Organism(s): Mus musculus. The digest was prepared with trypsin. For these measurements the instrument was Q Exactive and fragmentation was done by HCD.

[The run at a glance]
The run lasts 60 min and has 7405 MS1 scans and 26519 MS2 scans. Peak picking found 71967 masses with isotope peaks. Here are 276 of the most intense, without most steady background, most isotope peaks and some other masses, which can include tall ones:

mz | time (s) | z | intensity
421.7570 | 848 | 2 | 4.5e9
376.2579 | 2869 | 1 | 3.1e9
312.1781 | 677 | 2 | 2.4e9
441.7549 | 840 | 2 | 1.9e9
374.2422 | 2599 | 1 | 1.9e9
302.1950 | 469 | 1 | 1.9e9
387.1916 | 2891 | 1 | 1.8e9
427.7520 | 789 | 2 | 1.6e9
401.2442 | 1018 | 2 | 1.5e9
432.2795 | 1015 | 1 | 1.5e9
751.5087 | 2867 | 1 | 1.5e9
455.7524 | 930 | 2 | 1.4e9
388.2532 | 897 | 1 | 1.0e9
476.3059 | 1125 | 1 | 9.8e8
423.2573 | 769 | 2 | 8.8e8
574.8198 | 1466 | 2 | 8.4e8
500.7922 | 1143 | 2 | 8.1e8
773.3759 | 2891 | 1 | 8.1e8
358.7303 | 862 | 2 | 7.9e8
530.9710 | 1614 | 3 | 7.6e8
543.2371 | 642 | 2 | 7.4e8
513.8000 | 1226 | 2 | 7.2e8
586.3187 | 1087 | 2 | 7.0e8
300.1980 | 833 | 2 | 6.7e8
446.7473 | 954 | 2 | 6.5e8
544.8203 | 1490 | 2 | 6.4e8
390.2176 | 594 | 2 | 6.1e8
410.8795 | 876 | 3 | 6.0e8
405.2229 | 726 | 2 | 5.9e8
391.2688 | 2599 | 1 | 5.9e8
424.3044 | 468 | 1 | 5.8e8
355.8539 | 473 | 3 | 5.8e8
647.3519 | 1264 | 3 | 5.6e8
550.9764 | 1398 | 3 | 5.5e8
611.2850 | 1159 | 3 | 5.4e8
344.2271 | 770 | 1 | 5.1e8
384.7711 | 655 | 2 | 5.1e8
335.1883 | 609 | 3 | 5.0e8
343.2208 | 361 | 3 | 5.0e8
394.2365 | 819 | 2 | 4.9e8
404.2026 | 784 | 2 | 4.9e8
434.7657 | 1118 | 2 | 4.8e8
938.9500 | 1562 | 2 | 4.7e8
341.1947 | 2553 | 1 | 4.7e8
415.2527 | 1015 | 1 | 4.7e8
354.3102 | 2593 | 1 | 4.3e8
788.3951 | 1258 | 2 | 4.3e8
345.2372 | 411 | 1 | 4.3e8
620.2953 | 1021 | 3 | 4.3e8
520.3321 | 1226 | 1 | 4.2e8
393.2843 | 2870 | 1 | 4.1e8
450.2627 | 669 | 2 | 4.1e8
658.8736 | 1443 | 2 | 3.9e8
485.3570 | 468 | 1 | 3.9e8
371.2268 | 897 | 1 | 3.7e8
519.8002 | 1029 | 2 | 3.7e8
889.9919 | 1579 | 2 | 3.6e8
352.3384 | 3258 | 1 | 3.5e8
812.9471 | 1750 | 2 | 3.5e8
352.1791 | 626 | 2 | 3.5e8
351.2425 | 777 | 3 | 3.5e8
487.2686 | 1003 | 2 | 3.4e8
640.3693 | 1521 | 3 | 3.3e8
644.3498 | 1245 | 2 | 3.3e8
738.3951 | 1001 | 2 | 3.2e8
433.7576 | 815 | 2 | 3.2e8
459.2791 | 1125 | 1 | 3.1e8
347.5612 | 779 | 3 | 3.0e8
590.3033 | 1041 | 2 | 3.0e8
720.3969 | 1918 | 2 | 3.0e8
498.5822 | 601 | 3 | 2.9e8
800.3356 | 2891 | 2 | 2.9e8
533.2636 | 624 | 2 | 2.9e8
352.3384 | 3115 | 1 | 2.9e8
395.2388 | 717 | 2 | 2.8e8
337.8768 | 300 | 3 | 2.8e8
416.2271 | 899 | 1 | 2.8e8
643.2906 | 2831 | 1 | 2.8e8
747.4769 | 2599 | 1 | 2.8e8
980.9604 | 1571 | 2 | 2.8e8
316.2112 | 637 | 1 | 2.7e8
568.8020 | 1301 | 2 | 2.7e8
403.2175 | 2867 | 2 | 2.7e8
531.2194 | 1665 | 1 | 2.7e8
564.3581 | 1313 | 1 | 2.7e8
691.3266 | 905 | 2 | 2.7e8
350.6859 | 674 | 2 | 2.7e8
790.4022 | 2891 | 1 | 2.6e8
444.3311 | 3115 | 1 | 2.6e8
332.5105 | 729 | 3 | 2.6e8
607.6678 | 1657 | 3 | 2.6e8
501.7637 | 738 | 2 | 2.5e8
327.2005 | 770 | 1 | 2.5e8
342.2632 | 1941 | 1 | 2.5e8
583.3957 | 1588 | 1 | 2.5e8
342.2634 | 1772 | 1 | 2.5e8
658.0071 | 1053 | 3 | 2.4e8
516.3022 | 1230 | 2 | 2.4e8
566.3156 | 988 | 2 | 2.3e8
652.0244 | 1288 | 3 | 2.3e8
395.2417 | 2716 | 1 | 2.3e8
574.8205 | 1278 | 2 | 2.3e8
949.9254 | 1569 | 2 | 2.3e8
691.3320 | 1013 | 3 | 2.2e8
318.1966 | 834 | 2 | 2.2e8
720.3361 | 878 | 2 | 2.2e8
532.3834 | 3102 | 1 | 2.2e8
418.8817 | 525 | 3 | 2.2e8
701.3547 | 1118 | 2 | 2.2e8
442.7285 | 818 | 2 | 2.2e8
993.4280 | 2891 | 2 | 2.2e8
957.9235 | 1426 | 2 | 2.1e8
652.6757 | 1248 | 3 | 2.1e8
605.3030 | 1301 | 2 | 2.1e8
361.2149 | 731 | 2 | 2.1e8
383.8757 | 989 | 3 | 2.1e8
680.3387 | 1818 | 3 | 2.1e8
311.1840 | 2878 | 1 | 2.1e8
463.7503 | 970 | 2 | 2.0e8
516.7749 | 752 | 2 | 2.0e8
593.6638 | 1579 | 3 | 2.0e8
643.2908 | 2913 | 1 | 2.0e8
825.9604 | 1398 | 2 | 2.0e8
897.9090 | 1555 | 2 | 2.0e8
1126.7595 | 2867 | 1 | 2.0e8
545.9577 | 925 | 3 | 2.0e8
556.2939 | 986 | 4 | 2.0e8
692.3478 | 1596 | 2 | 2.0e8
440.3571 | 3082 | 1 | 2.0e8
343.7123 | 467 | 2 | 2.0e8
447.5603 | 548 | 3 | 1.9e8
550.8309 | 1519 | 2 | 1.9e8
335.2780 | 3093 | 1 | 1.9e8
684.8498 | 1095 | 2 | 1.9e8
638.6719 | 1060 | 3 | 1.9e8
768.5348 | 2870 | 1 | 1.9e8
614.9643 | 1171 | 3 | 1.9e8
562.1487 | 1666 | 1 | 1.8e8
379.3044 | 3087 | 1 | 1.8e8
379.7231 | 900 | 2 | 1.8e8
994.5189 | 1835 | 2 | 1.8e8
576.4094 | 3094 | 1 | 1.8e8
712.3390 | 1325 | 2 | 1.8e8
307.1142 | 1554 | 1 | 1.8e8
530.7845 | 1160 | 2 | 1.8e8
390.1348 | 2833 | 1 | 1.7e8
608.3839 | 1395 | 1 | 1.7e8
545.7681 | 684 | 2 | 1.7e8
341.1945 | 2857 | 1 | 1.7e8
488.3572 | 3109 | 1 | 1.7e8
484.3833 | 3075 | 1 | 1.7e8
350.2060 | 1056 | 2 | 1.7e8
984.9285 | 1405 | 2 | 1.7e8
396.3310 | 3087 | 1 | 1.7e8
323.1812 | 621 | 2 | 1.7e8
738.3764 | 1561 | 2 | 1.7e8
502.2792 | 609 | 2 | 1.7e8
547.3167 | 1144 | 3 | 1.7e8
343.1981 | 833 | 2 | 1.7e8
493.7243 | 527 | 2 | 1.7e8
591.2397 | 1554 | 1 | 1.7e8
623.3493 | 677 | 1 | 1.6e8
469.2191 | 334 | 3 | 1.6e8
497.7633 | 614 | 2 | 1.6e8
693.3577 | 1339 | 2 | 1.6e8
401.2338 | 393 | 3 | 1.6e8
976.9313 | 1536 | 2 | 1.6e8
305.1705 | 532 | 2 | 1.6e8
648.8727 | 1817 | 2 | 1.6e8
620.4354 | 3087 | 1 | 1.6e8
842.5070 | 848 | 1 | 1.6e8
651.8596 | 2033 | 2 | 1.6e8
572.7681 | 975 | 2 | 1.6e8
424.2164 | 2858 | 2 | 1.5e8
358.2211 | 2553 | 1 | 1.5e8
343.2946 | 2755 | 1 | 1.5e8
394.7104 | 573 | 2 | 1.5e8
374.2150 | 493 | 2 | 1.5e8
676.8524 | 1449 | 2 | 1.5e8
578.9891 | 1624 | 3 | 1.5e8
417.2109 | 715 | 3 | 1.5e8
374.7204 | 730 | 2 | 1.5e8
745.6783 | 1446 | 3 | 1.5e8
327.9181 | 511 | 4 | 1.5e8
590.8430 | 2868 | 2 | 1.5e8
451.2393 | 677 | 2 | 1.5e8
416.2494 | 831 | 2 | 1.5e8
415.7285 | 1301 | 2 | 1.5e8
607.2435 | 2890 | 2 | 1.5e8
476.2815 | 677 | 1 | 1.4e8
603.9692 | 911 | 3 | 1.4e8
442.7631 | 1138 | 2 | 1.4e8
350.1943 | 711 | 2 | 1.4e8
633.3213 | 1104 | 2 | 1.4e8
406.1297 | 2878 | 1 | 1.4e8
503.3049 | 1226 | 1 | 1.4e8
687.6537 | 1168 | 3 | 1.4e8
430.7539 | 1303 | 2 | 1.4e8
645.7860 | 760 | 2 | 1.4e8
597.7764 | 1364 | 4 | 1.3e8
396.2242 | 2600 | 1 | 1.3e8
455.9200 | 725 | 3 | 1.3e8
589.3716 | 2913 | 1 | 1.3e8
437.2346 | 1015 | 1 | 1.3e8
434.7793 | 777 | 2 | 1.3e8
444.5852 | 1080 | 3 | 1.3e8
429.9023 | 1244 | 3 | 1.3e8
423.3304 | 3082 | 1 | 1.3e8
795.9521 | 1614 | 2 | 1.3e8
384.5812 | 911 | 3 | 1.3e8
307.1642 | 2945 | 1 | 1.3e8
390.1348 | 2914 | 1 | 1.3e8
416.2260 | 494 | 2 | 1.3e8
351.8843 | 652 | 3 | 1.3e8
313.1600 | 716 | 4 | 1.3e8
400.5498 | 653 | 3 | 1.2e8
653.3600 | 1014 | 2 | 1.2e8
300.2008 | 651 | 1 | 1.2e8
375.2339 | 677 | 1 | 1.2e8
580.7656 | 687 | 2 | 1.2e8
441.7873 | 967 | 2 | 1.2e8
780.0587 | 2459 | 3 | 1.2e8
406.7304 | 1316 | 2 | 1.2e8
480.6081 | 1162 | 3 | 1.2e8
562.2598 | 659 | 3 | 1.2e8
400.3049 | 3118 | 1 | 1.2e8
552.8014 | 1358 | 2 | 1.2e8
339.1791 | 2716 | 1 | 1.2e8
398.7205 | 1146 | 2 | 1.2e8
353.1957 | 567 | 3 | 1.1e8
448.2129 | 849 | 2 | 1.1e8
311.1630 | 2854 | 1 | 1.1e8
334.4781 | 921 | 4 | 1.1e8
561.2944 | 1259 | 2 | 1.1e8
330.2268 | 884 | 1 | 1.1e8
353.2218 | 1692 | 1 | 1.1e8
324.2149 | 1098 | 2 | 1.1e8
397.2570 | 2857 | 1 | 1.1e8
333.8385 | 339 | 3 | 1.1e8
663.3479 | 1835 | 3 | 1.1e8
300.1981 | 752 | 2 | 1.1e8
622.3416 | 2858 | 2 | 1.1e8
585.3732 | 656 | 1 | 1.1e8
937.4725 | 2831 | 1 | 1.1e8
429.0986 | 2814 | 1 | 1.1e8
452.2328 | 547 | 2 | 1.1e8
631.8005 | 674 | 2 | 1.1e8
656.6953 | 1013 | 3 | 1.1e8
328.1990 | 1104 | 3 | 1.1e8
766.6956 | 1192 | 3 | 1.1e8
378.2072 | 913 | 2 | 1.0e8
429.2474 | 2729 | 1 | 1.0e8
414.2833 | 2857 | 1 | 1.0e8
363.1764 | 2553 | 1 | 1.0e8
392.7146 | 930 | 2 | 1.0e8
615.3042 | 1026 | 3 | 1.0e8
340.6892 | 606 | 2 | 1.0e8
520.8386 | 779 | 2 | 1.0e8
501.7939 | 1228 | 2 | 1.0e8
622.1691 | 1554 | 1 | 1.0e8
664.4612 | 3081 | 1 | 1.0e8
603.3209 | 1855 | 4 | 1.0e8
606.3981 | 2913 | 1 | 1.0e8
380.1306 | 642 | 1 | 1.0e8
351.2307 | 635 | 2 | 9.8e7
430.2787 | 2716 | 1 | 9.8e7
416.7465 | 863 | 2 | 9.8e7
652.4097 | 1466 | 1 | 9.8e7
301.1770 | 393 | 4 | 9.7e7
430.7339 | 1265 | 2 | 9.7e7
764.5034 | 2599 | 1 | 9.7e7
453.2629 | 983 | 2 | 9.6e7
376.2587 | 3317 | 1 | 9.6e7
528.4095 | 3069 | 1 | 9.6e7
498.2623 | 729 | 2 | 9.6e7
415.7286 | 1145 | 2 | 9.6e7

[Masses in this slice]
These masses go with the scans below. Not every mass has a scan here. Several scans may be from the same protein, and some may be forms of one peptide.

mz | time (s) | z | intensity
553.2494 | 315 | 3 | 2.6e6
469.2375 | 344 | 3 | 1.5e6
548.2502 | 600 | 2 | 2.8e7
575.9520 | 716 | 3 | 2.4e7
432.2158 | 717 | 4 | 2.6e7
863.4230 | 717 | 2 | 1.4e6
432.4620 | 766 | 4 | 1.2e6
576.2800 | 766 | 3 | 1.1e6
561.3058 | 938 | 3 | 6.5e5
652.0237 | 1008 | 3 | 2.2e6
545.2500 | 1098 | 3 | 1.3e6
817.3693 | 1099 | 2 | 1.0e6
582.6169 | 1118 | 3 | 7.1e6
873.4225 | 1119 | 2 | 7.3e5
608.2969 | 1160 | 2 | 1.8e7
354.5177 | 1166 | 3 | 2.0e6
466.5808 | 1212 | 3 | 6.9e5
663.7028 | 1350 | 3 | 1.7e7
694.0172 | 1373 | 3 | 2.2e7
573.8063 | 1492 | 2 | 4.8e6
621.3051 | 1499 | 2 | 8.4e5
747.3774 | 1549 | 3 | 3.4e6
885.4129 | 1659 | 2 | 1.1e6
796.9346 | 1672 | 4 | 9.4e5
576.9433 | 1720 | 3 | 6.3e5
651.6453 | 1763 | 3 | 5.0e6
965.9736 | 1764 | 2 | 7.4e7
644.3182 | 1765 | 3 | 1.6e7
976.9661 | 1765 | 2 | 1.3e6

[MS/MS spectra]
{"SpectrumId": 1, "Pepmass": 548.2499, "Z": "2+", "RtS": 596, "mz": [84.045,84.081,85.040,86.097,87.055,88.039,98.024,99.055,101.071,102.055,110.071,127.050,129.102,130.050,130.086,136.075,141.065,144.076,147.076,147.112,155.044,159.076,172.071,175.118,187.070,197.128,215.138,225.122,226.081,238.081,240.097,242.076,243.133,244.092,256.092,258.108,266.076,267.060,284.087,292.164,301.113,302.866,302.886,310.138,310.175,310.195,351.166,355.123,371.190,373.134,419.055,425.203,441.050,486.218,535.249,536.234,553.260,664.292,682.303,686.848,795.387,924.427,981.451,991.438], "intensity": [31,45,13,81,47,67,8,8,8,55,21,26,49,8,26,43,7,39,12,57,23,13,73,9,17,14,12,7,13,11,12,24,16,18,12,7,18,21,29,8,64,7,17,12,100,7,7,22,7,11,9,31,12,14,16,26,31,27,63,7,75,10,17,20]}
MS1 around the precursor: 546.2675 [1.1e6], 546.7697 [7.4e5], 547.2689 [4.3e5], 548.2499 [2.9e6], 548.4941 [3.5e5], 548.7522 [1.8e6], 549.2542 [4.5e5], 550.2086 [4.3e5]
Suggested sequence: NGELEQDYK 99%
Fragment annotation: 84.045 [Imm-E-H2O], 84.081 [Imm-K-NH3], 86.097 [Imm-L/I], 87.055 [a1+], 88.039 [Imm-D], 101.071 [Imm-Q], 102.055 [Imm-E], 129.102 [y1-H2O+], 130.086 [y1-NH3+], 136.075 [Imm-Y], 144.076 [a2+], 147.112 [y1+], 155.044 [b2-NH3+], 159.076 [internal GE-CO], 172.071 [b2+], 187.070 [internal GE], 215.138 [internal EL-CO], 225.122 [internal EL-H2O], 240.097 [internal EQ-H2O], 243.133 [internal EL], 244.092 [internal QD], 258.108 [internal EQ], 284.087 [b3-NH3+], 292.164 [y2-H2O+], 301.113 [b3+], 310.175 [y2+], 355.123 [internal EQD-H2O], 371.190 [internal LEQ], 373.134 [internal EQD], 425.203 [y3+], 486.218 [internal LEQD], 535.249 [y4-H2O+], 536.234 [y4-NH3+], 553.260 [y4+], 664.292 [y5-H2O+], 682.303 [y5+], 795.387 [y6+], 924.427 [y7+], 981.451 [y8+]

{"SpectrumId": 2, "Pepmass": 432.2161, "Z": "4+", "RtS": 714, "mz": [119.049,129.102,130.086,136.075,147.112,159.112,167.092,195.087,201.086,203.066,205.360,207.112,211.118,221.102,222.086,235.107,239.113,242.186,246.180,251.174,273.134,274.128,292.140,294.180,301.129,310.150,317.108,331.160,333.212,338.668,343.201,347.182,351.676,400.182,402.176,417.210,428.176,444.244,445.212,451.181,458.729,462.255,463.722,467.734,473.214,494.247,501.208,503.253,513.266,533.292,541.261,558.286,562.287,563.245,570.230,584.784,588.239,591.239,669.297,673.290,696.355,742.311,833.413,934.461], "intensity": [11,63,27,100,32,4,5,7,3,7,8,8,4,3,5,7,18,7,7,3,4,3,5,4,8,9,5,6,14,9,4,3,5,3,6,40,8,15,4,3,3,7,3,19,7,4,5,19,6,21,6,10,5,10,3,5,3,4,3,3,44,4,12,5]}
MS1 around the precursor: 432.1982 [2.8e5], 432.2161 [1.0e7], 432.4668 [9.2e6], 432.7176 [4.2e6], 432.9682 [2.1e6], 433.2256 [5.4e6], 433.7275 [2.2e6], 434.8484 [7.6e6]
Suggested sequence: LKSDNYATHYAESVK 99%
Fragment annotation: 129.102 [y1-H2O+], 130.086 [y1-NH3+], 136.075 [Imm-Y], 147.112 [y1+], 201.086 [internal AE], 203.066 [internal SD], 207.112 [internal YA-CO], 211.118 [internal TH-CO], 221.102 [internal TH-H2O], 235.107 [internal YA], 239.113 [internal TH], 242.186 [b2+], 246.180 [y2+], 273.134 [internal HY-CO], 292.140 [internal ATH-H2O], 301.129 [internal HY], 310.150 [internal ATH], 317.108 [internal SDN], 331.160 [internal KSD], 333.212 [y3+], 402.176 [internal THY], 417.210 [y7++], 444.244 [b4+], 451.181 [internal YAES], 458.729 [y8-H2O++], 462.255 [y4+], 467.734 [y8++], 473.214 [internal YATH], 494.247 [y9-H2O++], 501.208 [internal HYAE], 503.253 [y9++], 533.292 [y5+], 541.261 [b5-NH3+], 558.286 [b5+], 584.784 [y10++], 696.355 [y6+], 833.413 [y7+], 934.461 [y8+]

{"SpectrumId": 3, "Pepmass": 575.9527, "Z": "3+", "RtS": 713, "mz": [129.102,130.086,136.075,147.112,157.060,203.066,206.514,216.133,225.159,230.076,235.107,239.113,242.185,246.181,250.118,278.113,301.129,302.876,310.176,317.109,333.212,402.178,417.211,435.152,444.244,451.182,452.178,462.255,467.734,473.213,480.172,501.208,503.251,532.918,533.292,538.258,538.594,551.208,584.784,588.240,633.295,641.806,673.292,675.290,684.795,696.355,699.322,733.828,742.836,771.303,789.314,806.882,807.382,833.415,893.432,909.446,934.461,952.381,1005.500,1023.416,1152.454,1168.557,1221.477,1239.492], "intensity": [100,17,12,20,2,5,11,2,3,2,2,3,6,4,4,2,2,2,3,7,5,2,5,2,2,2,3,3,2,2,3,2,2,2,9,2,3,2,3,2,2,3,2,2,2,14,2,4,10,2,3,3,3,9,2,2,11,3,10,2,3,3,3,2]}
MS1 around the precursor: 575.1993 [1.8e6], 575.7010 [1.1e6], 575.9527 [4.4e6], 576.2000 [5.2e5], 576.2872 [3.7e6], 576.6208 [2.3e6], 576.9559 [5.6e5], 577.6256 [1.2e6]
Same neutral mass as scan 2, in a different charge state and at about the same time. Recurring here: scan 2's y5+, y6+, y7+, y7++, y8+, y8++, y9++ and y10++.
Suggested sequence: LKSDNYATHYAESVK 99%
Fragment annotation: 129.102 [y1-H2O+], 130.086 [y1-NH3+], 136.075 [Imm-Y], 147.112 [y1+], 203.066 [internal SD], 216.133 [internal KS], 225.159 [b2-NH3+], 230.076 [internal DN], 235.107 [internal YA], 239.113 [internal TH], 242.185 [b2+], 246.181 [y2+], 250.118 [internal NY-CO], 278.113 [internal NY], 301.129 [internal HY], 317.109 [internal SDN], 333.212 [y3+], 402.178 [internal THY], 417.211 [y7++], 444.244 [b4+], 451.182 [internal YAES], 462.255 [y4+], 467.734 [y8++], 473.213 [internal YATH], 480.172 [internal SDNY], 501.208 [internal HYAE], 503.251 [y9++], 533.292 [y5+], 538.258 [y14+++], 538.594 [y14+++ M+1], 584.784 [y10++], 633.295 [y11-NH3++], 641.806 [y11++], 696.355 [y6+], 699.322 [y12++], 733.828 [y13-H2O++], 742.836 [y13++], 806.882 [y14++], 807.382 [y14++ M+1], 833.415 [y7+], 893.432 [b8+], 934.461 [y8+], 1005.500 [y9+], 1168.557 [y10+]

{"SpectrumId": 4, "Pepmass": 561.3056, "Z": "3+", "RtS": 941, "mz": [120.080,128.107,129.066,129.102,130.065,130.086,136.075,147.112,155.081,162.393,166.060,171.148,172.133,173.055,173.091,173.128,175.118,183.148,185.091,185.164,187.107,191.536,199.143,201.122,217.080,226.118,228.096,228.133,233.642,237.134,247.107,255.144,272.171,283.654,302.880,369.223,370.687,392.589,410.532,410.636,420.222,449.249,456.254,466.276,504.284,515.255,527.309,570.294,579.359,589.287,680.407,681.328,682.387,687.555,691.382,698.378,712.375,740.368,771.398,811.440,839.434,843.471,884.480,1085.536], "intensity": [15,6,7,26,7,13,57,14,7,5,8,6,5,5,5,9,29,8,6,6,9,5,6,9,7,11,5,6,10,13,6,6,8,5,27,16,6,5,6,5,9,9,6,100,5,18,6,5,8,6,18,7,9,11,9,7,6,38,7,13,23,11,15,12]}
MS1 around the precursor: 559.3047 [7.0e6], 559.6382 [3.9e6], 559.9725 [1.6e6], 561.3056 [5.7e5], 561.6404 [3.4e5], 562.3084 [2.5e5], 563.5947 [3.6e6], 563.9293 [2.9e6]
Suggested sequence: GRAQ(+0.98)TPQVYTIPPPR 95%
Fragment annotation: 136.075 [Imm-Y], 175.118 [y1+], 226.118 [internal PQ], 228.133 [internal QV], 233.642 [y4++], 255.144 [y2-NH3+], 272.171 [y2+], 369.223 [y3+], 370.687 [b7++], 420.222 [b8++], 449.249 [y4-NH3+], 466.276 [y4+], 515.255 [b5+], 579.359 [y5+], 680.407 [y6+], 712.375 [a7+], 740.368 [b7+], 811.440 [a8+], 839.434 [b8+], 843.471 [y7+], 1085.536 [b10-H2O+]

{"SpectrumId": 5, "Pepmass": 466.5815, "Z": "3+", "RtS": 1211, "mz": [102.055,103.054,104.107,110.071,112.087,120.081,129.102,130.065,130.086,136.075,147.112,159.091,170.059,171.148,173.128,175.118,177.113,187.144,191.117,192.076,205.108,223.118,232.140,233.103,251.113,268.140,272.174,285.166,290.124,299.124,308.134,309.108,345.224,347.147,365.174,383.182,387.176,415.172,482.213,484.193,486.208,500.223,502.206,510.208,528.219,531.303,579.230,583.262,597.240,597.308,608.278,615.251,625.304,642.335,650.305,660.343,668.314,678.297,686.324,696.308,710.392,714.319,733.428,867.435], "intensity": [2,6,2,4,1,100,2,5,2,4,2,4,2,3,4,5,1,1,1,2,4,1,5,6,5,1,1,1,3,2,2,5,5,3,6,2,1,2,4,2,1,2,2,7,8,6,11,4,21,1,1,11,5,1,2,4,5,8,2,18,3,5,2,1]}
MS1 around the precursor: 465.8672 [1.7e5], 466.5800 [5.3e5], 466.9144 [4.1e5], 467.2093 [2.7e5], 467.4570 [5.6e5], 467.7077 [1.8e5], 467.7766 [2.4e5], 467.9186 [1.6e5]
Suggested sequence: QRPGQ(+0.98)GLEWIGR 75% or QSHGKSLEWIGR 5% or other 20%
Different peptides fit this precursor.
Fragment annotation (top candidate): 102.055 [Imm-E], 112.087 [Imm-R-NH3], 159.091 [Imm-W], 175.118 [y1+], 232.140 [y2+], 268.140 [b2-NH3+], 285.166 [b2+], 345.224 [y3+], 531.303 [y4+], 597.308 [a6+], 608.278 [b6-NH3+], 625.304 [b6+], 642.335 [y5-H2O+], 660.343 [y5+], 867.435 [b8+]

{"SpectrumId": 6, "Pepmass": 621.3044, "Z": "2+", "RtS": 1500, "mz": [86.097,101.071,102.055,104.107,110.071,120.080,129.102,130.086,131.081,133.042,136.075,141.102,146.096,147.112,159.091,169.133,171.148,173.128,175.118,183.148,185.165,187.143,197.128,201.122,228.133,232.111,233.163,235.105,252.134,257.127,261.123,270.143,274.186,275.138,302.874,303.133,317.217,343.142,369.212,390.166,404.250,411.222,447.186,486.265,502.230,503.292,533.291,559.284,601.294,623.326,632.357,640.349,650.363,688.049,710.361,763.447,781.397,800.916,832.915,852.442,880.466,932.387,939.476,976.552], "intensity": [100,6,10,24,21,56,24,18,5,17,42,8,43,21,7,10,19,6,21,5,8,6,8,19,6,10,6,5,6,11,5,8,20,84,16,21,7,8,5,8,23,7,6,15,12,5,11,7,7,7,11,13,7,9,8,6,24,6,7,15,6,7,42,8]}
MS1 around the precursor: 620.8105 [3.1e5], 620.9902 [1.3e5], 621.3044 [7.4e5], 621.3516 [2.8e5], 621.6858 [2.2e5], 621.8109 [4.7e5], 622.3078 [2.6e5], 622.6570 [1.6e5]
Suggested sequence: (+26.02)-EFSGYVESGLK 85% or other 15%
Fragment annotation: 86.097 [Imm-L/I], 102.055 [Imm-E], 120.080 [Imm-F], 129.102 [y1-H2O+], 130.086 [y1-NH3+], 136.075 [Imm-Y], 147.112 [y1+], 235.105 [internal FS], 275.138 [a2+], 303.133 [b2+], 317.217 [y3+], 390.166 [b3+], 404.250 [y4+], 447.186 [b4+], 533.291 [y5+], 632.357 [y6+], 852.442 [y8+], 939.476 [y9+]

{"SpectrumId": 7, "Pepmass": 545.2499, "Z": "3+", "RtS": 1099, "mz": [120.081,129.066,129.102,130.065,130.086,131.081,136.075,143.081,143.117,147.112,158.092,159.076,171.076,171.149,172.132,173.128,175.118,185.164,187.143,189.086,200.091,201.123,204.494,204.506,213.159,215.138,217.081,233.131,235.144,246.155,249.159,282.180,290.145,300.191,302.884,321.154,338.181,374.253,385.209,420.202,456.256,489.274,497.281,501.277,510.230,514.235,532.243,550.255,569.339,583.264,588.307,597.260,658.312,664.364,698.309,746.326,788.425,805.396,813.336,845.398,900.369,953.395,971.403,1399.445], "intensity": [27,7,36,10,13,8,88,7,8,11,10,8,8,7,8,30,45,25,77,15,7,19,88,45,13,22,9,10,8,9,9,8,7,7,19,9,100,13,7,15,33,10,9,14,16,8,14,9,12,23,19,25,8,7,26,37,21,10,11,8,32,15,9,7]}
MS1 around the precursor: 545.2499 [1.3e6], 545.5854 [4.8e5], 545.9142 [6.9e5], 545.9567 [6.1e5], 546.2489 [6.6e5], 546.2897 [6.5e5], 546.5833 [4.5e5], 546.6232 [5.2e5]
Suggested sequence: TLSTM(+15.99)IASDTSGDYR 99%
Fragment annotation: 131.081 [internal AS-CO], 136.075 [Imm-Y], 158.092 [y1-NH3+], 159.076 [internal AS], 171.076 [internal ST-H2O], 173.128 [internal LS-CO], 175.118 [y1+], 187.143 [a2+], 189.086 [internal ST], 201.123 [internal LS], 215.138 [b2+], 217.081 [internal DT], 321.154 [y2-NH3+], 338.181 [y2+], 385.209 [b4-H2O+], 510.230 [y4+], 532.243 [b5-H2O+], 550.255 [b5+], 597.260 [y5+], 698.309 [y6+], 813.336 [y7+], 900.369 [y8+], 953.395 [y9-H2O+], 971.403 [y9+]

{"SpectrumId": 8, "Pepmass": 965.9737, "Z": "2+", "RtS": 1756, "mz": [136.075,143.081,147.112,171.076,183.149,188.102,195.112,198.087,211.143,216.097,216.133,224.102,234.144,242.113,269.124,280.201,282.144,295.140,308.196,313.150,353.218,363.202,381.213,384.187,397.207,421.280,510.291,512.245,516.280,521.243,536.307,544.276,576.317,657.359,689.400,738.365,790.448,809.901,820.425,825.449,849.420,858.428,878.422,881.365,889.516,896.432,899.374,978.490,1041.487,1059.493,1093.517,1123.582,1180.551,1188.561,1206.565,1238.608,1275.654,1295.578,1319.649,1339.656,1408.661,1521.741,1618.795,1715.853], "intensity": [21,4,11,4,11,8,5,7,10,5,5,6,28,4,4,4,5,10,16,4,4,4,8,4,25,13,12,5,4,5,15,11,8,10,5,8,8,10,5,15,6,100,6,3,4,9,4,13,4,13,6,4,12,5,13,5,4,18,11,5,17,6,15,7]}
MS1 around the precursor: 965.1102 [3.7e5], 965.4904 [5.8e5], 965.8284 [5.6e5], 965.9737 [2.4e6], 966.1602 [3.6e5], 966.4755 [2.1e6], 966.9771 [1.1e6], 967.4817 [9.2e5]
Suggested sequence: NTPPILDSDGTYFLYSK 99%
Fragment annotation: 136.075 [Imm-Y], 147.112 [y1+], 183.149 [internal PI-CO], 188.102 [a2+], 195.112 [internal PP], 198.087 [b2-H2O+], 211.143 [internal PI], 216.097 [b2+], 216.133 [y2-H2O+], 234.144 [y2+], 295.140 [b3-H2O+], 308.196 [internal PPI], 313.150 [b3+], 397.207 [y3+], 421.280 [internal PPIL], 510.291 [y4+], 536.307 [internal PPILD], 657.359 [y5+], 809.901 [y14++], 820.425 [y6+], 849.420 [y15-H2O++], 858.428 [y15++], 978.490 [y8+], 1093.517 [y9+], 1180.551 [y10+], 1295.578 [y11+], 1408.661 [y12+], 1521.741 [y13+], 1618.795 [y14+], 1715.853 [y15+]

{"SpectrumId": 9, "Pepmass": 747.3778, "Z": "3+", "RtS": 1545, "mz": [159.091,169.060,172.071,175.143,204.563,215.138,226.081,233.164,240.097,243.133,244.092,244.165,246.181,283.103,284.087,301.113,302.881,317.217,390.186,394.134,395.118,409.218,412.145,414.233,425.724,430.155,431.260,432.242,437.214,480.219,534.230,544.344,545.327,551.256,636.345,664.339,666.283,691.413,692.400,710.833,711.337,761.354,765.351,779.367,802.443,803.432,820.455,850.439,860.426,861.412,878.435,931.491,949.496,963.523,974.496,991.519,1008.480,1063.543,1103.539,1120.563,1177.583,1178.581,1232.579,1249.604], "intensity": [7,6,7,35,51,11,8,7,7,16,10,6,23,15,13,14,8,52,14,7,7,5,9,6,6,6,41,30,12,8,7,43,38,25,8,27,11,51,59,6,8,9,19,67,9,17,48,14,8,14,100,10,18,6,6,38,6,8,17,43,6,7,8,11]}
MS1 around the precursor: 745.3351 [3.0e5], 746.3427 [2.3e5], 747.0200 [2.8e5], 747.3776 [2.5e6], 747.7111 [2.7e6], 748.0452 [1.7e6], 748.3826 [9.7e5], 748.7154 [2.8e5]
Suggested sequence: NKDGHINVQ(+0.98)ELGDVM(+15.99)KQLGK 20% or YEDEINKRTAAENEFVALK 10% or other 70%
Different peptides fit this precursor.
Fragment annotation (top candidate): 317.217 [y3+], 390.186 [b7++], 534.230 [b5-H2O+], 711.337 [b13++], 761.354 [b7-H2O+], 779.367 [b7+], 802.443 [y7-NH3+], 860.426 [b8-H2O+], 861.412 [b8-NH3+], 878.435 [b8+], 974.496 [y9-NH3+], 991.519 [y9+], 1063.543 [y19++], 1120.563 [parent++], 1232.579 [b11-NH3+], 1249.604 [b11+]

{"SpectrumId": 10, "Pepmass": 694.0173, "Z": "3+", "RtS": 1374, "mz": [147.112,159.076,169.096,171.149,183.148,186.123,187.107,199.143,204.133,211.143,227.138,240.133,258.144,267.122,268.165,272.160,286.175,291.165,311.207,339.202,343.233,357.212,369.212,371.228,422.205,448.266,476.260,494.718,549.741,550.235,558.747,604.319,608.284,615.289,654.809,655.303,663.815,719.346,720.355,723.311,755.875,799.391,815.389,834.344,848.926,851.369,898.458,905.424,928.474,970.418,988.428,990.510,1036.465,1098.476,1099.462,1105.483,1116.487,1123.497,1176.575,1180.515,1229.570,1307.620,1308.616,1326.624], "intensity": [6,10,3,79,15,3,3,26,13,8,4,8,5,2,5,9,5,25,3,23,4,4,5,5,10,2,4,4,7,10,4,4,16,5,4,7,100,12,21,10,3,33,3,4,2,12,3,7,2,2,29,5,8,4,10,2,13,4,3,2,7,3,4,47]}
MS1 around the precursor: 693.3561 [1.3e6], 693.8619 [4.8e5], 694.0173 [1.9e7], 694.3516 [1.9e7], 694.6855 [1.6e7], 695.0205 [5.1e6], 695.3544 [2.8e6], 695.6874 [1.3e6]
Suggested sequence: not identified

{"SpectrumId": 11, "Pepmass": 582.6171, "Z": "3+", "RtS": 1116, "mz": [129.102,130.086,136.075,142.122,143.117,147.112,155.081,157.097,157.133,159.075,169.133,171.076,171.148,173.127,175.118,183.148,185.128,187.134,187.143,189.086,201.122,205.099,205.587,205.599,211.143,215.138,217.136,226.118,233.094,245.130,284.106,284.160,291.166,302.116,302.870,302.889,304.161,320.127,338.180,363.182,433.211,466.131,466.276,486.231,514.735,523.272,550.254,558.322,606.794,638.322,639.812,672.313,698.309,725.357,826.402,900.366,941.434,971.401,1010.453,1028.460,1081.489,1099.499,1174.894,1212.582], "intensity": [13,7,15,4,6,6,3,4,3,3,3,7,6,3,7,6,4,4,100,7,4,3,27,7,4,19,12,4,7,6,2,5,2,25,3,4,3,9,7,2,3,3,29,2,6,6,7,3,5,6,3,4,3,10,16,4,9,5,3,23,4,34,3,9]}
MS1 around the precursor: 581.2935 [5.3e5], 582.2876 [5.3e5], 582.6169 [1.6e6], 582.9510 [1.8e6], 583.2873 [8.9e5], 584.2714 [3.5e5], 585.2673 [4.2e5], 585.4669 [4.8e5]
Suggested sequence: TLSTMIASDTSGDYRK 99%
Fragment annotation: 129.102 [y1-H2O+], 130.086 [y1-NH3+], 136.075 [Imm-Y], 147.112 [y1+], 157.133 [internal IA-CO], 159.075 [internal AS], 171.076 [internal ST-H2O], 173.127 [internal LS-CO], 185.128 [internal IA], 187.143 [a2+], 189.086 [internal ST], 201.122 [internal LS], 205.099 [internal TM-CO], 215.138 [b2+], 217.136 [internal MI-CO], 233.094 [internal TM], 245.130 [internal MI], 284.160 [b3-H2O+], 302.116 [internal STM-H2O], 320.127 [internal STM], 363.182 [y6++], 433.211 [internal LSTM], 466.276 [y3+], 514.735 [y9++], 550.254 [y10++], 606.794 [y11++], 638.322 [y5+], 672.313 [y12++], 725.357 [y6+], 826.402 [y7+], 941.434 [y8+], 1010.453 [y9-H2O+], 1028.460 [y9+], 1081.489 [y10-H2O+], 1099.499 [y10+], 1212.582 [y11+]

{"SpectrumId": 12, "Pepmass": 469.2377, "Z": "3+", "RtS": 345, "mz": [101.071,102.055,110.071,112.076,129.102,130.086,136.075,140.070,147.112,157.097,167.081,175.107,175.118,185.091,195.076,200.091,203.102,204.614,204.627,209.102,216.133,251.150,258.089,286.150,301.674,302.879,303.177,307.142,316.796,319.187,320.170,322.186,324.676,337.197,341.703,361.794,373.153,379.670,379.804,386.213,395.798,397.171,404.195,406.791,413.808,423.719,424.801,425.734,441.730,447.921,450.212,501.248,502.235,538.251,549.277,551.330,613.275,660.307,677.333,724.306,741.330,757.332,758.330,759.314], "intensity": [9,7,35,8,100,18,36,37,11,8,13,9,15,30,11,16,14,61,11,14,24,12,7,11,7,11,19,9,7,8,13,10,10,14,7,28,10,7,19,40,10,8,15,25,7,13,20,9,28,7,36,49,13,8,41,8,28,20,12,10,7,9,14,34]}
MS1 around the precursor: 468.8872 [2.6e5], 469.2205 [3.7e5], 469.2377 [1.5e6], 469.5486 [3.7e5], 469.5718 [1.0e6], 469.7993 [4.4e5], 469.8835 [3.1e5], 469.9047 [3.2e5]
Suggested sequence: KAHLTNQYM(+15.99)QR 99%
Fragment annotation: 101.071 [Imm-Q], 110.071 [Imm-H], 136.075 [Imm-Y], 175.118 [y1+], 286.150 [y2-NH3+], 303.177 [y2+], 307.142 [y4++], 319.187 [b3-H2O+], 320.170 [b3-NH3+], 322.186 [internal AHL], 324.676 [b6-NH3++], 337.197 [b3+], 386.213 [y3-CH4SO+], 450.212 [y3+], 549.277 [y4-CH4SO+], 551.330 [b5+], 613.275 [y4+], 677.333 [y5-CH4SO+], 724.306 [y5-NH3+], 741.330 [y5+]

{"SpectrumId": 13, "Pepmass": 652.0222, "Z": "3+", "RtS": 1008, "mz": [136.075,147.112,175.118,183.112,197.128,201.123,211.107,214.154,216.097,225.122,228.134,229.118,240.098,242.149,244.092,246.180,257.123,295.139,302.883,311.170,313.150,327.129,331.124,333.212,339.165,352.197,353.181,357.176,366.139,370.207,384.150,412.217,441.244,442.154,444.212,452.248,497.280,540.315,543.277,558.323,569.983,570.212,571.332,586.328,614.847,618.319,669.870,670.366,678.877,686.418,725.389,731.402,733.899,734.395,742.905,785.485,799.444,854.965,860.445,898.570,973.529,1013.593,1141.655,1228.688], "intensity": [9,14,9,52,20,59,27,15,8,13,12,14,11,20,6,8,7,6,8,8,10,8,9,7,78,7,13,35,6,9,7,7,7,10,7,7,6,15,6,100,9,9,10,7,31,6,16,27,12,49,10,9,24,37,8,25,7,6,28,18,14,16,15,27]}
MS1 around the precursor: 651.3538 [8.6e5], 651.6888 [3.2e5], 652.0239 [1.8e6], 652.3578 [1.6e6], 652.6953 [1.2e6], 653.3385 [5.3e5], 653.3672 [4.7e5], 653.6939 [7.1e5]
Suggested sequence: EVQLQQSGADLVKPGASVK 75% or other 25%
Fragment annotation: 147.112 [y1+], 201.123 [a2+], 211.107 [b2-H2O+], 214.154 [internal QL-CO], 216.097 [internal QS], 228.134 [internal VQ], 229.118 [b2+], 242.149 [internal QL], 244.092 [internal GAD], 246.180 [y2+], 257.123 [internal QQ], 313.150 [internal PGAS], 331.124 [internal SGAD], 333.212 [y3+], 339.165 [b3-H2O+], 357.176 [b3+], 370.207 [internal QLQ], 412.217 [internal PGASV], 452.248 [b4-H2O+], 540.315 [y6-H2O+], 558.323 [y6+], 571.332 [y12++], 614.847 [y13++], 669.870 [y14-H2O++], 670.366 [y14-NH3++], 678.877 [y14++], 686.418 [y7+], 733.899 [y15-H2O++], 734.395 [y15-NH3++], 742.905 [y15++], 785.485 [y8+], 799.444 [y16++], 854.965 [y17-NH3++], 898.570 [y9+], 1013.593 [y10+], 1141.655 [y12+], 1228.688 [y13+]

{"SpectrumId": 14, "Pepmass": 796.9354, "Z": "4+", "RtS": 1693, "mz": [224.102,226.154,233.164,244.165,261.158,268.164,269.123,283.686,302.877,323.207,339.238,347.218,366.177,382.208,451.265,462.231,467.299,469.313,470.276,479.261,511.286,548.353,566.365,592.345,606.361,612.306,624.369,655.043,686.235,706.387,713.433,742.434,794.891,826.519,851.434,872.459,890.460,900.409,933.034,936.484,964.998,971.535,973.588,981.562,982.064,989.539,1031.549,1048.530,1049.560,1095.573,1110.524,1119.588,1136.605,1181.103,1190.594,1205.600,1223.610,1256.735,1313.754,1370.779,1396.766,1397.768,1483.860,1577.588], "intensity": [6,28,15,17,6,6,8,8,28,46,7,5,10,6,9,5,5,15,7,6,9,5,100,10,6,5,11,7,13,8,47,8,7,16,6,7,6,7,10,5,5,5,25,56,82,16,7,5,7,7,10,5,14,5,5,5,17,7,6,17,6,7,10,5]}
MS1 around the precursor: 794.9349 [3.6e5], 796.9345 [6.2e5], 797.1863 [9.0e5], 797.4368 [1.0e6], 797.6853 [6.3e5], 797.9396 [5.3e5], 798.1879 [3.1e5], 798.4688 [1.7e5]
Suggested sequence: IPKPSTPPGSSC(+71.04)PPGNILGGPSVFIFPPKPK 90%
Fragment annotation: 226.154 [y2-H2O+], 233.164 [internal FI-CO], 244.165 [y2+], 261.158 [internal FI], 269.123 [internal PGN], 283.686 [y5++], 323.207 [internal PKP], 339.238 [b3+], 366.177 [internal PPGN], 382.208 [internal PGNI], 469.313 [y4+], 470.276 [internal FPPK], 479.261 [internal PPGNI], 511.286 [internal PKPST], 566.365 [y5+], 592.345 [internal PPGNIL], 606.361 [b6-H2O+], 612.306 [b12++], 624.369 [b6+], 713.433 [y6+], 742.434 [y14++], 794.891 [b16++], 826.519 [y7+], 851.434 [b17++], 933.034 [y18++], 936.484 [b19++], 964.998 [b20++], 973.588 [y8+], 981.562 [y19++], 982.064 [y19++ M+1], 1031.549 [b11-H2O+], 1048.530 [b22-NH3++], 1049.560 [b11+], 1205.600 [b12-H2O+], 1223.610 [b12+], 1256.735 [y11+], 1313.754 [y12+], 1370.779 [y13+], 1483.860 [y14+]

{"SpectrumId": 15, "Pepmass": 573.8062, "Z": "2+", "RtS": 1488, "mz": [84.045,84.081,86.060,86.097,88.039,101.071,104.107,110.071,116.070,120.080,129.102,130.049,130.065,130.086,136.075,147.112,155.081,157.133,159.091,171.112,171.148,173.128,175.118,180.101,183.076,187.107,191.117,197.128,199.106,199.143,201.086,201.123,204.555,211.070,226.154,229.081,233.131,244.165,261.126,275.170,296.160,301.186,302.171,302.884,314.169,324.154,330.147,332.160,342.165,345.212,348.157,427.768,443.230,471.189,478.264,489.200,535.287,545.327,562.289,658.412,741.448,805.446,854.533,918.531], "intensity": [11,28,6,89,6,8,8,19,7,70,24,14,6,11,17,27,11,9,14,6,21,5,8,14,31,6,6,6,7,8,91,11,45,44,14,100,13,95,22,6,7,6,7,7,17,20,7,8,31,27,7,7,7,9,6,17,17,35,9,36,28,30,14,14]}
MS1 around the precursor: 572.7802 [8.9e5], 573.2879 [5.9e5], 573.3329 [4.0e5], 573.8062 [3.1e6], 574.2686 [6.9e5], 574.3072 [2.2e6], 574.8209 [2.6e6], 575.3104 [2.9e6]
Suggested sequence: (+42.01)-DALM(+15.99)ISLTPK 60% or other 40%
Fragment annotation: 84.081 [Imm-K-NH3], 86.097 [Imm-L/I], 88.039 [Imm-D], 129.102 [y1-H2O+], 130.049 [a1+], 130.086 [y1-NH3+], 147.112 [y1+], 171.112 [internal TP-CO], 173.128 [internal IS-CO], 199.106 [internal TP], 201.086 [a2+], 201.123 [internal IS], 211.070 [b2-H2O+], 226.154 [y2-H2O+], 229.081 [b2+], 233.131 [internal LM(+15.99)-CO], 244.165 [y2+], 261.126 [internal LM(+15.99)], 302.171 [internal SLT], 314.169 [a3+], 324.154 [b3-H2O+], 330.147 [internal M(+15.99)IS-H2O], 332.160 [internal ALM(+15.99)], 342.165 [b3+], 345.212 [y3+], 348.157 [internal M(+15.99)IS], 471.189 [b4-H2O+], 489.200 [b4+], 545.327 [y5+], 658.412 [y6+], 741.448 [y7-CH4SO+], 805.446 [y7+], 854.533 [y8-CH4SO+], 918.531 [y8+]

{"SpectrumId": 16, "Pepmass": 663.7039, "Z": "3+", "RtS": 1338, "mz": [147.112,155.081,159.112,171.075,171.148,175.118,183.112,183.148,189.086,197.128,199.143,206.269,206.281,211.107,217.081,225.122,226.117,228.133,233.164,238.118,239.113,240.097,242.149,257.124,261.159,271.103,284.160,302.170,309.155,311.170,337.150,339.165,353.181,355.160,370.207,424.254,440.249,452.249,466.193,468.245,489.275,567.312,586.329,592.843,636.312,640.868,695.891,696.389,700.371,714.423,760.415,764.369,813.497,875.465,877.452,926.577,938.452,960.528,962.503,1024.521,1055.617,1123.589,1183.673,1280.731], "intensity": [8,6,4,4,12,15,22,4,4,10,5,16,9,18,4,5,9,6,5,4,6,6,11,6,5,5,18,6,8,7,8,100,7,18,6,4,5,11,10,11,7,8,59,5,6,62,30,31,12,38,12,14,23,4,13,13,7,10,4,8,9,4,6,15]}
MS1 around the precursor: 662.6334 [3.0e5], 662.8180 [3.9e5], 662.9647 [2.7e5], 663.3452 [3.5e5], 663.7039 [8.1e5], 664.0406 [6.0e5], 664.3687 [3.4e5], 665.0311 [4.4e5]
Suggested sequence: AAAVAAAAAM(+15.99)RSRILQVSSK as its M+1 isotope 35% or IEAHGKIYKLTVLNMMK 5% or other 60%
Different peptides fit this precursor.
Fragment annotation (top candidate): 147.112 [y1+], 696.389 [y12++]

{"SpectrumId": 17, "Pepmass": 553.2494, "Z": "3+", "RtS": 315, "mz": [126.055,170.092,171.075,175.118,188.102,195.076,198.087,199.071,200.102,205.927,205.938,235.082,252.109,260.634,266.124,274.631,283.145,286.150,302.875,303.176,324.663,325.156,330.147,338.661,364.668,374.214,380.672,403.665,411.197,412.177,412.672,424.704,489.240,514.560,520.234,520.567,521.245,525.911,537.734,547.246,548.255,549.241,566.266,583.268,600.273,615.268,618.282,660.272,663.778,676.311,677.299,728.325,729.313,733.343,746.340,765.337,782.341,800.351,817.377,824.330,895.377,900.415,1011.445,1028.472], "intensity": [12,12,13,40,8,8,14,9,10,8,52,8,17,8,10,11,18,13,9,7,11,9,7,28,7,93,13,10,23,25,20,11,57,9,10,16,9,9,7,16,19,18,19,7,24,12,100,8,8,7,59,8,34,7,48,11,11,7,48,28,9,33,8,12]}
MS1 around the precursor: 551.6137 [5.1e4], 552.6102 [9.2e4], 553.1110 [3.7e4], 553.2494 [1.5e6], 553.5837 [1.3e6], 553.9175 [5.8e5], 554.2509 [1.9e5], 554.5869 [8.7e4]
Suggested sequence: QSVNHQM(+15.99)AQEDAQR 99%
Fragment annotation: 175.118 [y1+], 188.102 [a2+], 198.087 [b2-H2O+], 199.071 [b2-NH3+], 200.102 [internal AQ], 252.109 [internal NH], 266.124 [internal HQ], 274.631 [b5-H2O++], 286.150 [y2-NH3+], 303.176 [y2+], 338.661 [b6-H2O++], 364.668 [y6-H2O++], 374.214 [y3+], 411.197 [b4-H2O+], 412.177 [b4-NH3+], 412.672 [b7-NH3++], 489.240 [y4+], 537.734 [y9-H2O++], 547.246 [parent-H2O+++], 548.255 [b5-H2O+], 549.241 [b5-NH3+], 566.266 [b5+], 583.268 [y10-CH4SO++], 600.273 [y5-H2O+], 615.268 [y10++], 618.282 [y5+], 663.778 [y11-NH3++], 676.311 [b6-H2O+], 677.299 [b6-NH3+], 728.325 [y6-H2O+], 729.313 [y6-NH3+], 733.343 [y13-CH4SO++], 746.340 [y6+], 765.337 [y13++], 800.351 [y7-NH3+], 817.377 [y7+], 824.330 [b7-NH3+], 895.377 [b8-NH3+], 900.415 [y8-CH4SO+], 1028.472 [y9-CH4SO+]

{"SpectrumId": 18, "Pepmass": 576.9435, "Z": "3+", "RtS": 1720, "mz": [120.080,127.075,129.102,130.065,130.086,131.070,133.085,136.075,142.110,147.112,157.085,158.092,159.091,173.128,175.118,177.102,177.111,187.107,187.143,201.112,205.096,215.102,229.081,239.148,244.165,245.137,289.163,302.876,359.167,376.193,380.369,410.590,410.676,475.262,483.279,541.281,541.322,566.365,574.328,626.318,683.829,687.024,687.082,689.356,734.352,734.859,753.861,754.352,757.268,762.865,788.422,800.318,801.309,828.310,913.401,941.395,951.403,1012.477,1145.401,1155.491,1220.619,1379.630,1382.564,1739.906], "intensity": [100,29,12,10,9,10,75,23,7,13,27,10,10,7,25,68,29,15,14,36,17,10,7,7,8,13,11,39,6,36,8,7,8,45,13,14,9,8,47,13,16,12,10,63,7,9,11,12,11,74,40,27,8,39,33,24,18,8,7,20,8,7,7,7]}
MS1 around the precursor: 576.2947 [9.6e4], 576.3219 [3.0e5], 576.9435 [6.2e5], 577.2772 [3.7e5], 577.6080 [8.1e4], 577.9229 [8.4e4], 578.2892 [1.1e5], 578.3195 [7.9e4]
Suggested sequence: GFGTDEQAIVDVVSNR with a sodium ion in place of a proton (+21.982 Da) (unlocalised) 90%
Fragment annotation: 120.080 [Imm-F], 158.092 [y1-NH3+], 175.118 [y1+], 177.102 [a2+], 187.107 [internal VS], 205.096 [b2+], 215.102 [internal VD], 289.163 [y2+], 359.167 [y3-NH3+], 376.193 [y3+], 475.262 [y4+], 574.328 [y5+], 626.318 [y11++], 683.829 [y12++], 689.356 [y6+], 734.352 [y13++], 734.859 [y13++ M+1], 753.861 [y14-H2O++], 754.352 [y14-NH3++], 757.268 [b7+], 762.865 [y14++], 788.422 [y7+], 800.318 [a8+], 828.310 [b8+], 913.401 [a9+], 941.395 [b9+], 1155.491 [b11+]

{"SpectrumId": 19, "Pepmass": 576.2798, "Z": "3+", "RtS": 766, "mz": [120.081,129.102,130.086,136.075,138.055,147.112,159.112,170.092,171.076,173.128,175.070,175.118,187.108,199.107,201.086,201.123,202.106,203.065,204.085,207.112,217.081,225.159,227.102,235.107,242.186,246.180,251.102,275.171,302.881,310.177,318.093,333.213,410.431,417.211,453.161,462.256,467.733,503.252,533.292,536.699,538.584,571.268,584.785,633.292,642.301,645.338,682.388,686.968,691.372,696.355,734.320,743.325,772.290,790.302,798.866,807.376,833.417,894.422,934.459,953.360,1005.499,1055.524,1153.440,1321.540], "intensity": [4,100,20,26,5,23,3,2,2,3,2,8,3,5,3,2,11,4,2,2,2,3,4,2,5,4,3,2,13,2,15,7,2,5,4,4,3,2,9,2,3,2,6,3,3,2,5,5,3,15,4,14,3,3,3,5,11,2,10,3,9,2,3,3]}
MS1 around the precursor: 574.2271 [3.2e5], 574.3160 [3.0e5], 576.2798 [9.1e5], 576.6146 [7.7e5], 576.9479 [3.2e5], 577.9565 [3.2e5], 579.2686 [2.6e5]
Against scan 3, this peptide measures about 0.98 Da heavier. Shared peaks include that scan's y6+, y7+, y7++, y8+, y8++, y9+, y9++ and y10++. Shifted by that mass, divided by the ion's charge: scan 3's b8+ to 894.422, y11++ to 642.301, y13++ to 743.325, y14++ to 807.376, y14+++ to 538.584.
Suggested sequence: LKSDN(+0.98)YATHYAESVK 98%
Fragment annotation: 129.102 [y1-H2O+], 130.086 [y1-NH3+], 136.075 [Imm-Y], 147.112 [y1+], 159.112 [internal SV-CO], 175.070 [internal SD-CO], 187.108 [internal SV], 201.086 [internal AE], 203.065 [internal SD], 207.112 [internal YA-CO], 217.081 [internal ES], 225.159 [b2-NH3+], 235.107 [internal YA], 242.186 [b2+], 246.180 [y2+], 318.093 [internal SDN(+0.98)], 333.213 [y3+], 417.211 [y7++], 462.256 [y4+], 467.733 [y8++], 503.252 [y9++], 533.292 [y5+], 538.584 [y14+++], 584.785 [y10++], 633.292 [b11++], 642.301 [y11++], 696.355 [y6+], 734.320 [y13-H2O++], 743.325 [y13++], 798.866 [y14-NH3++], 807.376 [y14++], 833.417 [y7+], 894.422 [b8+], 934.459 [y8+], 1005.499 [y9+]

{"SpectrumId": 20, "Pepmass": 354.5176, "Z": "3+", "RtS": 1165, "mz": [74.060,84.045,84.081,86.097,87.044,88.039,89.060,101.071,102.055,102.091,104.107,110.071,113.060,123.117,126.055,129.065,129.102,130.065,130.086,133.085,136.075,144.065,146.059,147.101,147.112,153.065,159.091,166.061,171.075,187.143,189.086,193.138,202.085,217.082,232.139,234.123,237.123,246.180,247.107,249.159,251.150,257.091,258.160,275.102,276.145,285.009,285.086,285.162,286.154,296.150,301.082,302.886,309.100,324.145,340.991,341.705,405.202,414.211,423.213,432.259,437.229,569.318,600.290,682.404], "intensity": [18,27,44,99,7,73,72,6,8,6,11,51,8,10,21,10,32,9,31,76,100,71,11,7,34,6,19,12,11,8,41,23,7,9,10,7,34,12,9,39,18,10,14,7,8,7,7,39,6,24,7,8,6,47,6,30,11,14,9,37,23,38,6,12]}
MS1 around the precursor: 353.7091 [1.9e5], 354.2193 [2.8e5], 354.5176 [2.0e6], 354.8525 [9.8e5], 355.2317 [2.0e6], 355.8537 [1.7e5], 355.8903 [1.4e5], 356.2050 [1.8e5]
Suggested sequence: DTYIHWVK 99%
Fragment annotation: 74.060 [y1++], 84.081 [Imm-K-NH3], 86.097 [Imm-L/I], 88.039 [a1+], 110.071 [Imm-H], 129.102 [y1-H2O+], 130.086 [y1-NH3+], 136.075 [Imm-Y], 147.112 [y1+], 159.091 [Imm-W], 189.086 [a2+], 217.082 [b2+], 246.180 [y2+], 251.150 [internal IH], 258.160 [internal WV-CO], 285.162 [y4++], 286.154 [internal WV], 296.150 [internal HW-CO], 324.145 [internal HW], 341.705 [y5++], 414.211 [internal YIH], 423.213 [internal HWV], 432.259 [y3+], 437.229 [internal IHW], 569.318 [y4+], 600.290 [internal YIHW], 682.404 [y5+]

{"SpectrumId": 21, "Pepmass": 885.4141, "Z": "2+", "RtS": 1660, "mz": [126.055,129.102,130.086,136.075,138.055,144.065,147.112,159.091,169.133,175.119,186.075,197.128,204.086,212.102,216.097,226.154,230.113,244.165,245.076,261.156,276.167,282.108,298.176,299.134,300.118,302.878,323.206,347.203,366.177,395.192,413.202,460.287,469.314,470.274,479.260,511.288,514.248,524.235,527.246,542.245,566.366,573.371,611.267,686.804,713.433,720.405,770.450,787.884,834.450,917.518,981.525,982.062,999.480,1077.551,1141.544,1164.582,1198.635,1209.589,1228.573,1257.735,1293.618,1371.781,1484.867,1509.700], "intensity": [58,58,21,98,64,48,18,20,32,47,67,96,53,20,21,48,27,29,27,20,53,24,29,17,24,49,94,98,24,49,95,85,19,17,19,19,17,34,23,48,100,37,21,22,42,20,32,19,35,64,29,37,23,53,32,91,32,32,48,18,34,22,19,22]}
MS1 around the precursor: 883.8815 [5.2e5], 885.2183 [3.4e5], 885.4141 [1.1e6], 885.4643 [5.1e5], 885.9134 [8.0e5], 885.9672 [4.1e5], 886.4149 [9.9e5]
Suggested sequence: (+26.02)-LGTDESC(+57.02)FNM(+15.99)ILATR 90%
Fragment annotation: 169.133 [a2+], 175.119 [y1+], 197.128 [b2+], 276.167 [y2+], 298.176 [b3+], 347.203 [y3+], 395.192 [b4-H2O+], 413.202 [b4+], 460.287 [y4+], 514.248 [a5+], 524.235 [b5-H2O+], 542.245 [b5+], 573.371 [y5+], 611.267 [b6-H2O+], 720.405 [y6+], 770.450 [y7-CH4SO+], 834.450 [y7+], 917.518 [y8-CH4SO+], 981.525 [y8+], 1077.551 [y9-CH4SO+], 1141.544 [y9+], 1164.582 [y10-CH4SO+], 1228.573 [y10+], 1293.618 [y11-CH4SO+], 1509.700 [y13-CH4SO+]

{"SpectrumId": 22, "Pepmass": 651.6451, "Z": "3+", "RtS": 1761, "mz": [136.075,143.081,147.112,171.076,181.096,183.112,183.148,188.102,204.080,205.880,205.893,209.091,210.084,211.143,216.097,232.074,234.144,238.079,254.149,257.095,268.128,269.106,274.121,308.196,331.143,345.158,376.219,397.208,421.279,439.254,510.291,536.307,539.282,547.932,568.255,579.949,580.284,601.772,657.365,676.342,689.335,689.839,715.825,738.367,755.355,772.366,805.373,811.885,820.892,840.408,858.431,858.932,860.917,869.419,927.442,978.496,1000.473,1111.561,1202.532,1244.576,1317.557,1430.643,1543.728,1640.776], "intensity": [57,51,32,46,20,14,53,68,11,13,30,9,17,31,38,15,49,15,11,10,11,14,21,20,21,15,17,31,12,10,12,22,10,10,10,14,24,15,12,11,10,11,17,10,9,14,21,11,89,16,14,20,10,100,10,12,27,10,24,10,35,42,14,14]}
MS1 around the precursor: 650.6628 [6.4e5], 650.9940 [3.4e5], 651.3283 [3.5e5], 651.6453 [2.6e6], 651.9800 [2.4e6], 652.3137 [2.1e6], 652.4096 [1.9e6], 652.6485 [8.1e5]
Against scan 8, the neutral mass is about 21.98 Da heavier. Recurring here: that scan's b2+, y1+, y2+, y3+, y4+, y5+ and y8+. Shifted by that mass: scan 8's y10+ to 1202.532, y11+ to 1317.557, y12+ to 1430.643, y13+ to 1543.728, y14+ to 1640.776.
Suggested sequence: NTPPILDSDGTYFLYSK + a sodium ion in place of a proton (+21.982 Da) (site open) 90%
Fragment annotation: 136.075 [Imm-Y], 147.112 [y1+], 183.148 [internal PI-CO], 188.102 [a2+], 211.143 [internal PI], 216.097 [b2+], 234.144 [y2+], 308.196 [internal PPI], 397.208 [y3+], 421.279 [internal PPIL], 439.254 [internal PILD], 510.291 [y4+], 536.307 [internal PPILD], 579.949 [y15+++], 580.284 [y15+++ M+1], 601.772 [y10++], 657.365 [y5+], 715.825 [y12++], 772.366 [y13++], 811.885 [y14-H2O++], 820.892 [y14++], 869.419 [y15++], 978.496 [y8+], 1202.532 [y10+], 1317.557 [y11+], 1430.643 [y12+], 1543.728 [y13+], 1640.776 [y14+]

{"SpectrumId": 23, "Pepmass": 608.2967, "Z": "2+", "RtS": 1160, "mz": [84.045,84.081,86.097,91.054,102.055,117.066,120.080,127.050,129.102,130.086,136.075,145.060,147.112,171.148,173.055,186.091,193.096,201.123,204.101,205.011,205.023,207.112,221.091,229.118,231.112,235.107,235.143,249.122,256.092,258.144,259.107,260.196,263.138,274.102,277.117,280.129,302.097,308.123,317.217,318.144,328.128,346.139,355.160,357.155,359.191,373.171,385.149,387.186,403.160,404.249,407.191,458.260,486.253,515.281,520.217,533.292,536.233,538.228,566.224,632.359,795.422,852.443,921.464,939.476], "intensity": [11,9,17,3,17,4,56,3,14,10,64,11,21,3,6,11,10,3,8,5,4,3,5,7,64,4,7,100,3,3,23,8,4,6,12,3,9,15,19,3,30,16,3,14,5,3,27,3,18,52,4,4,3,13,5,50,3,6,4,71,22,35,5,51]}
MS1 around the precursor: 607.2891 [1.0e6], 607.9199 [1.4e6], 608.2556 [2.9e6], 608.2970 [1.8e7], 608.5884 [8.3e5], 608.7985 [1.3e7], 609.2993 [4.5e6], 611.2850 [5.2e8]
Against scan 6, the neutral mass is about 26.02 Da lighter. The peaks in common include that scan's y1+, y3+, y4+, y5+, y6+, y8+ and y9+. Moved by the same mass: scan 6's b2+ to 277.117.
Suggested sequence: EFSGYVESGLK 99%
Fragment annotation: 84.045 [Imm-E-H2O], 84.081 [Imm-K-NH3], 86.097 [Imm-L/I], 102.055 [a1+], 117.066 [internal SG-CO], 120.080 [Imm-F], 127.050 [internal SG-H2O], 129.102 [y1-H2O+], 130.086 [y1-NH3+], 136.075 [Imm-Y], 145.060 [internal SG], 147.112 [y1+], 193.096 [internal GY-CO], 201.123 [internal VE-CO], 207.112 [internal FS-CO], 221.091 [internal GY], 229.118 [internal VE], 235.107 [internal FS], 235.143 [internal YV-CO], 249.122 [a2+], 256.092 [internal ESG-H2O], 258.144 [y5-H2O++], 259.107 [b2-H2O+], 260.196 [y2+], 263.138 [internal YV], 274.102 [internal ESG], 277.117 [b2+], 308.123 [internal SGY], 317.217 [y3+], 346.139 [b3-H2O+], 373.171 [internal VESG], 387.186 [internal ESGL], 403.160 [b4-H2O+], 404.249 [y4+], 407.191 [internal SGYV], 515.281 [y5-H2O+], 533.292 [y5+], 566.224 [b5-H2O+], 632.359 [y6+], 795.422 [y7+], 852.443 [y8+], 921.464 [y9-H2O+], 939.476 [y9+]

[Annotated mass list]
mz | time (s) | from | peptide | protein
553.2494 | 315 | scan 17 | QSVNHQM(+15.99)AQEDAQR | Anxa7
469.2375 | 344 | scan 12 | KAHLTNQYM(+15.99)QR | Pabpc4
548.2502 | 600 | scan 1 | NGELEQDYK | Ig gamma-3 chain C region (P03987)
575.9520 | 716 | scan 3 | LKSDNYATHYAESVK | Immmunoglobulin heavy chain variable region (U5JE43)
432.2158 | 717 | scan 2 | LKSDNYATHYAESVK | Immmunoglobulin heavy chain variable region (U5JE43)
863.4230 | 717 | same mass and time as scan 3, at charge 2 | LKSDNYATHYAESVK | Immmunoglobulin heavy chain variable region (U5JE43)
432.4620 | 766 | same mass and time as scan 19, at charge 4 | LKSDN(+0.98)YATHYAESVK | Immmunoglobulin heavy chain variable region (U5JE43)
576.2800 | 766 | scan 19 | LKSDN(+0.98)YATHYAESVK | Immmunoglobulin heavy chain variable region (U5JE43)
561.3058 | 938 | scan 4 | GRAQ(+0.98)TPQVYTIPPPR | Ig gamma-3 chain C region (P03987)
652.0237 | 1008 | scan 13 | EVQLQQSGADLVKPGASVK (uncertain) | -
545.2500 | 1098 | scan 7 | TLSTM(+15.99)IASDTSGDYR | Anxa7
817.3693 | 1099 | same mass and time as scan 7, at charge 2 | TLSTM(+15.99)IASDTSGDYR | Anxa7
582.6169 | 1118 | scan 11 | TLSTMIASDTSGDYRK | Anxa7
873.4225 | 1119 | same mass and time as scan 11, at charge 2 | TLSTMIASDTSGDYRK | Anxa7
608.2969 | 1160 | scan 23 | EFSGYVESGLK | Anxa7
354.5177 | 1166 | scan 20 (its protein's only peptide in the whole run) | DTYIHWVK | IgM heavy chain variable region (K7TQW9) (rests on one peptide)
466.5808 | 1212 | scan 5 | QRPGQ(+0.98)GLEWIGR (uncertain) | Ig heavy chain V region 102 (P01750), if the peptide is right
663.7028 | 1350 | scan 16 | AAAVAAAAAM(+15.99)RSRILQVSSK as its M+1 isotope (only a guess) | Aldh6a1, if the peptide is right
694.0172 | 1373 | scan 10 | unlabelled | -
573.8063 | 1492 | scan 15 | (+42.01)-DALM(+15.99)ISLTPK (uncertain) | Ig gamma-3 chain C region (P03987), if the peptide is right
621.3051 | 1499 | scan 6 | (+26.02)-EFSGYVESGLK | Anxa7
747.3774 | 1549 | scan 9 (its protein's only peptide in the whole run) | NKDGHINVQ(+0.98)ELGDVM(+15.99)KQLGK (only a guess) | Calm5, if the peptide is right (rests on one peptide)
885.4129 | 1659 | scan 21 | (+26.02)-LGTDESC(+57.02)FNM(+15.99)ILATR | Anxa7
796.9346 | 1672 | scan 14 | IPKPSTPPGSSC(+71.04)PPGNILGGPSVFIFPPKPK | Ig gamma-3 chain C region (P03987)
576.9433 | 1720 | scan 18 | GFGTDEQAIVDVVSNR and a sodium ion in place of a proton (+21.982 Da), position not fixed by the fragments | Anxa7
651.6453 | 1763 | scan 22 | NTPPILDSDGTYFLYSK and a sodium ion in place of a proton (+21.982 Da), position not fixed by the fragments | Ig gamma-3 chain C region (P03987)
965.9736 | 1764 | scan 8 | NTPPILDSDGTYFLYSK | Ig gamma-3 chain C region (P03987)
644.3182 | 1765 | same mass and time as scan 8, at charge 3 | NTPPILDSDGTYFLYSK | Ig gamma-3 chain C region (P03987)
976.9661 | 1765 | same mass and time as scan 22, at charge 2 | NTPPILDSDGTYFLYSK + a sodium ion in place of a proton (+21.982 Da) (site open) | Ig gamma-3 chain C region (P03987)

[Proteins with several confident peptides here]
- Scans 1, 4, 8, 14 and 22: 4 peptides of Ig gamma-3 chain C region (P03987). These scans cover residues 100-130, 223-237 and 266-291 of its 398 residues. Scan 15 may belong here too.
- Scans 6, 7, 11, 17, 18, 21 and 23: 6 peptides of Annexin A7 (Anxa7, Q07076). These scans cover residues 175-190, 310-323, 332-346, 373-383 and 440-455 of its 463 residues.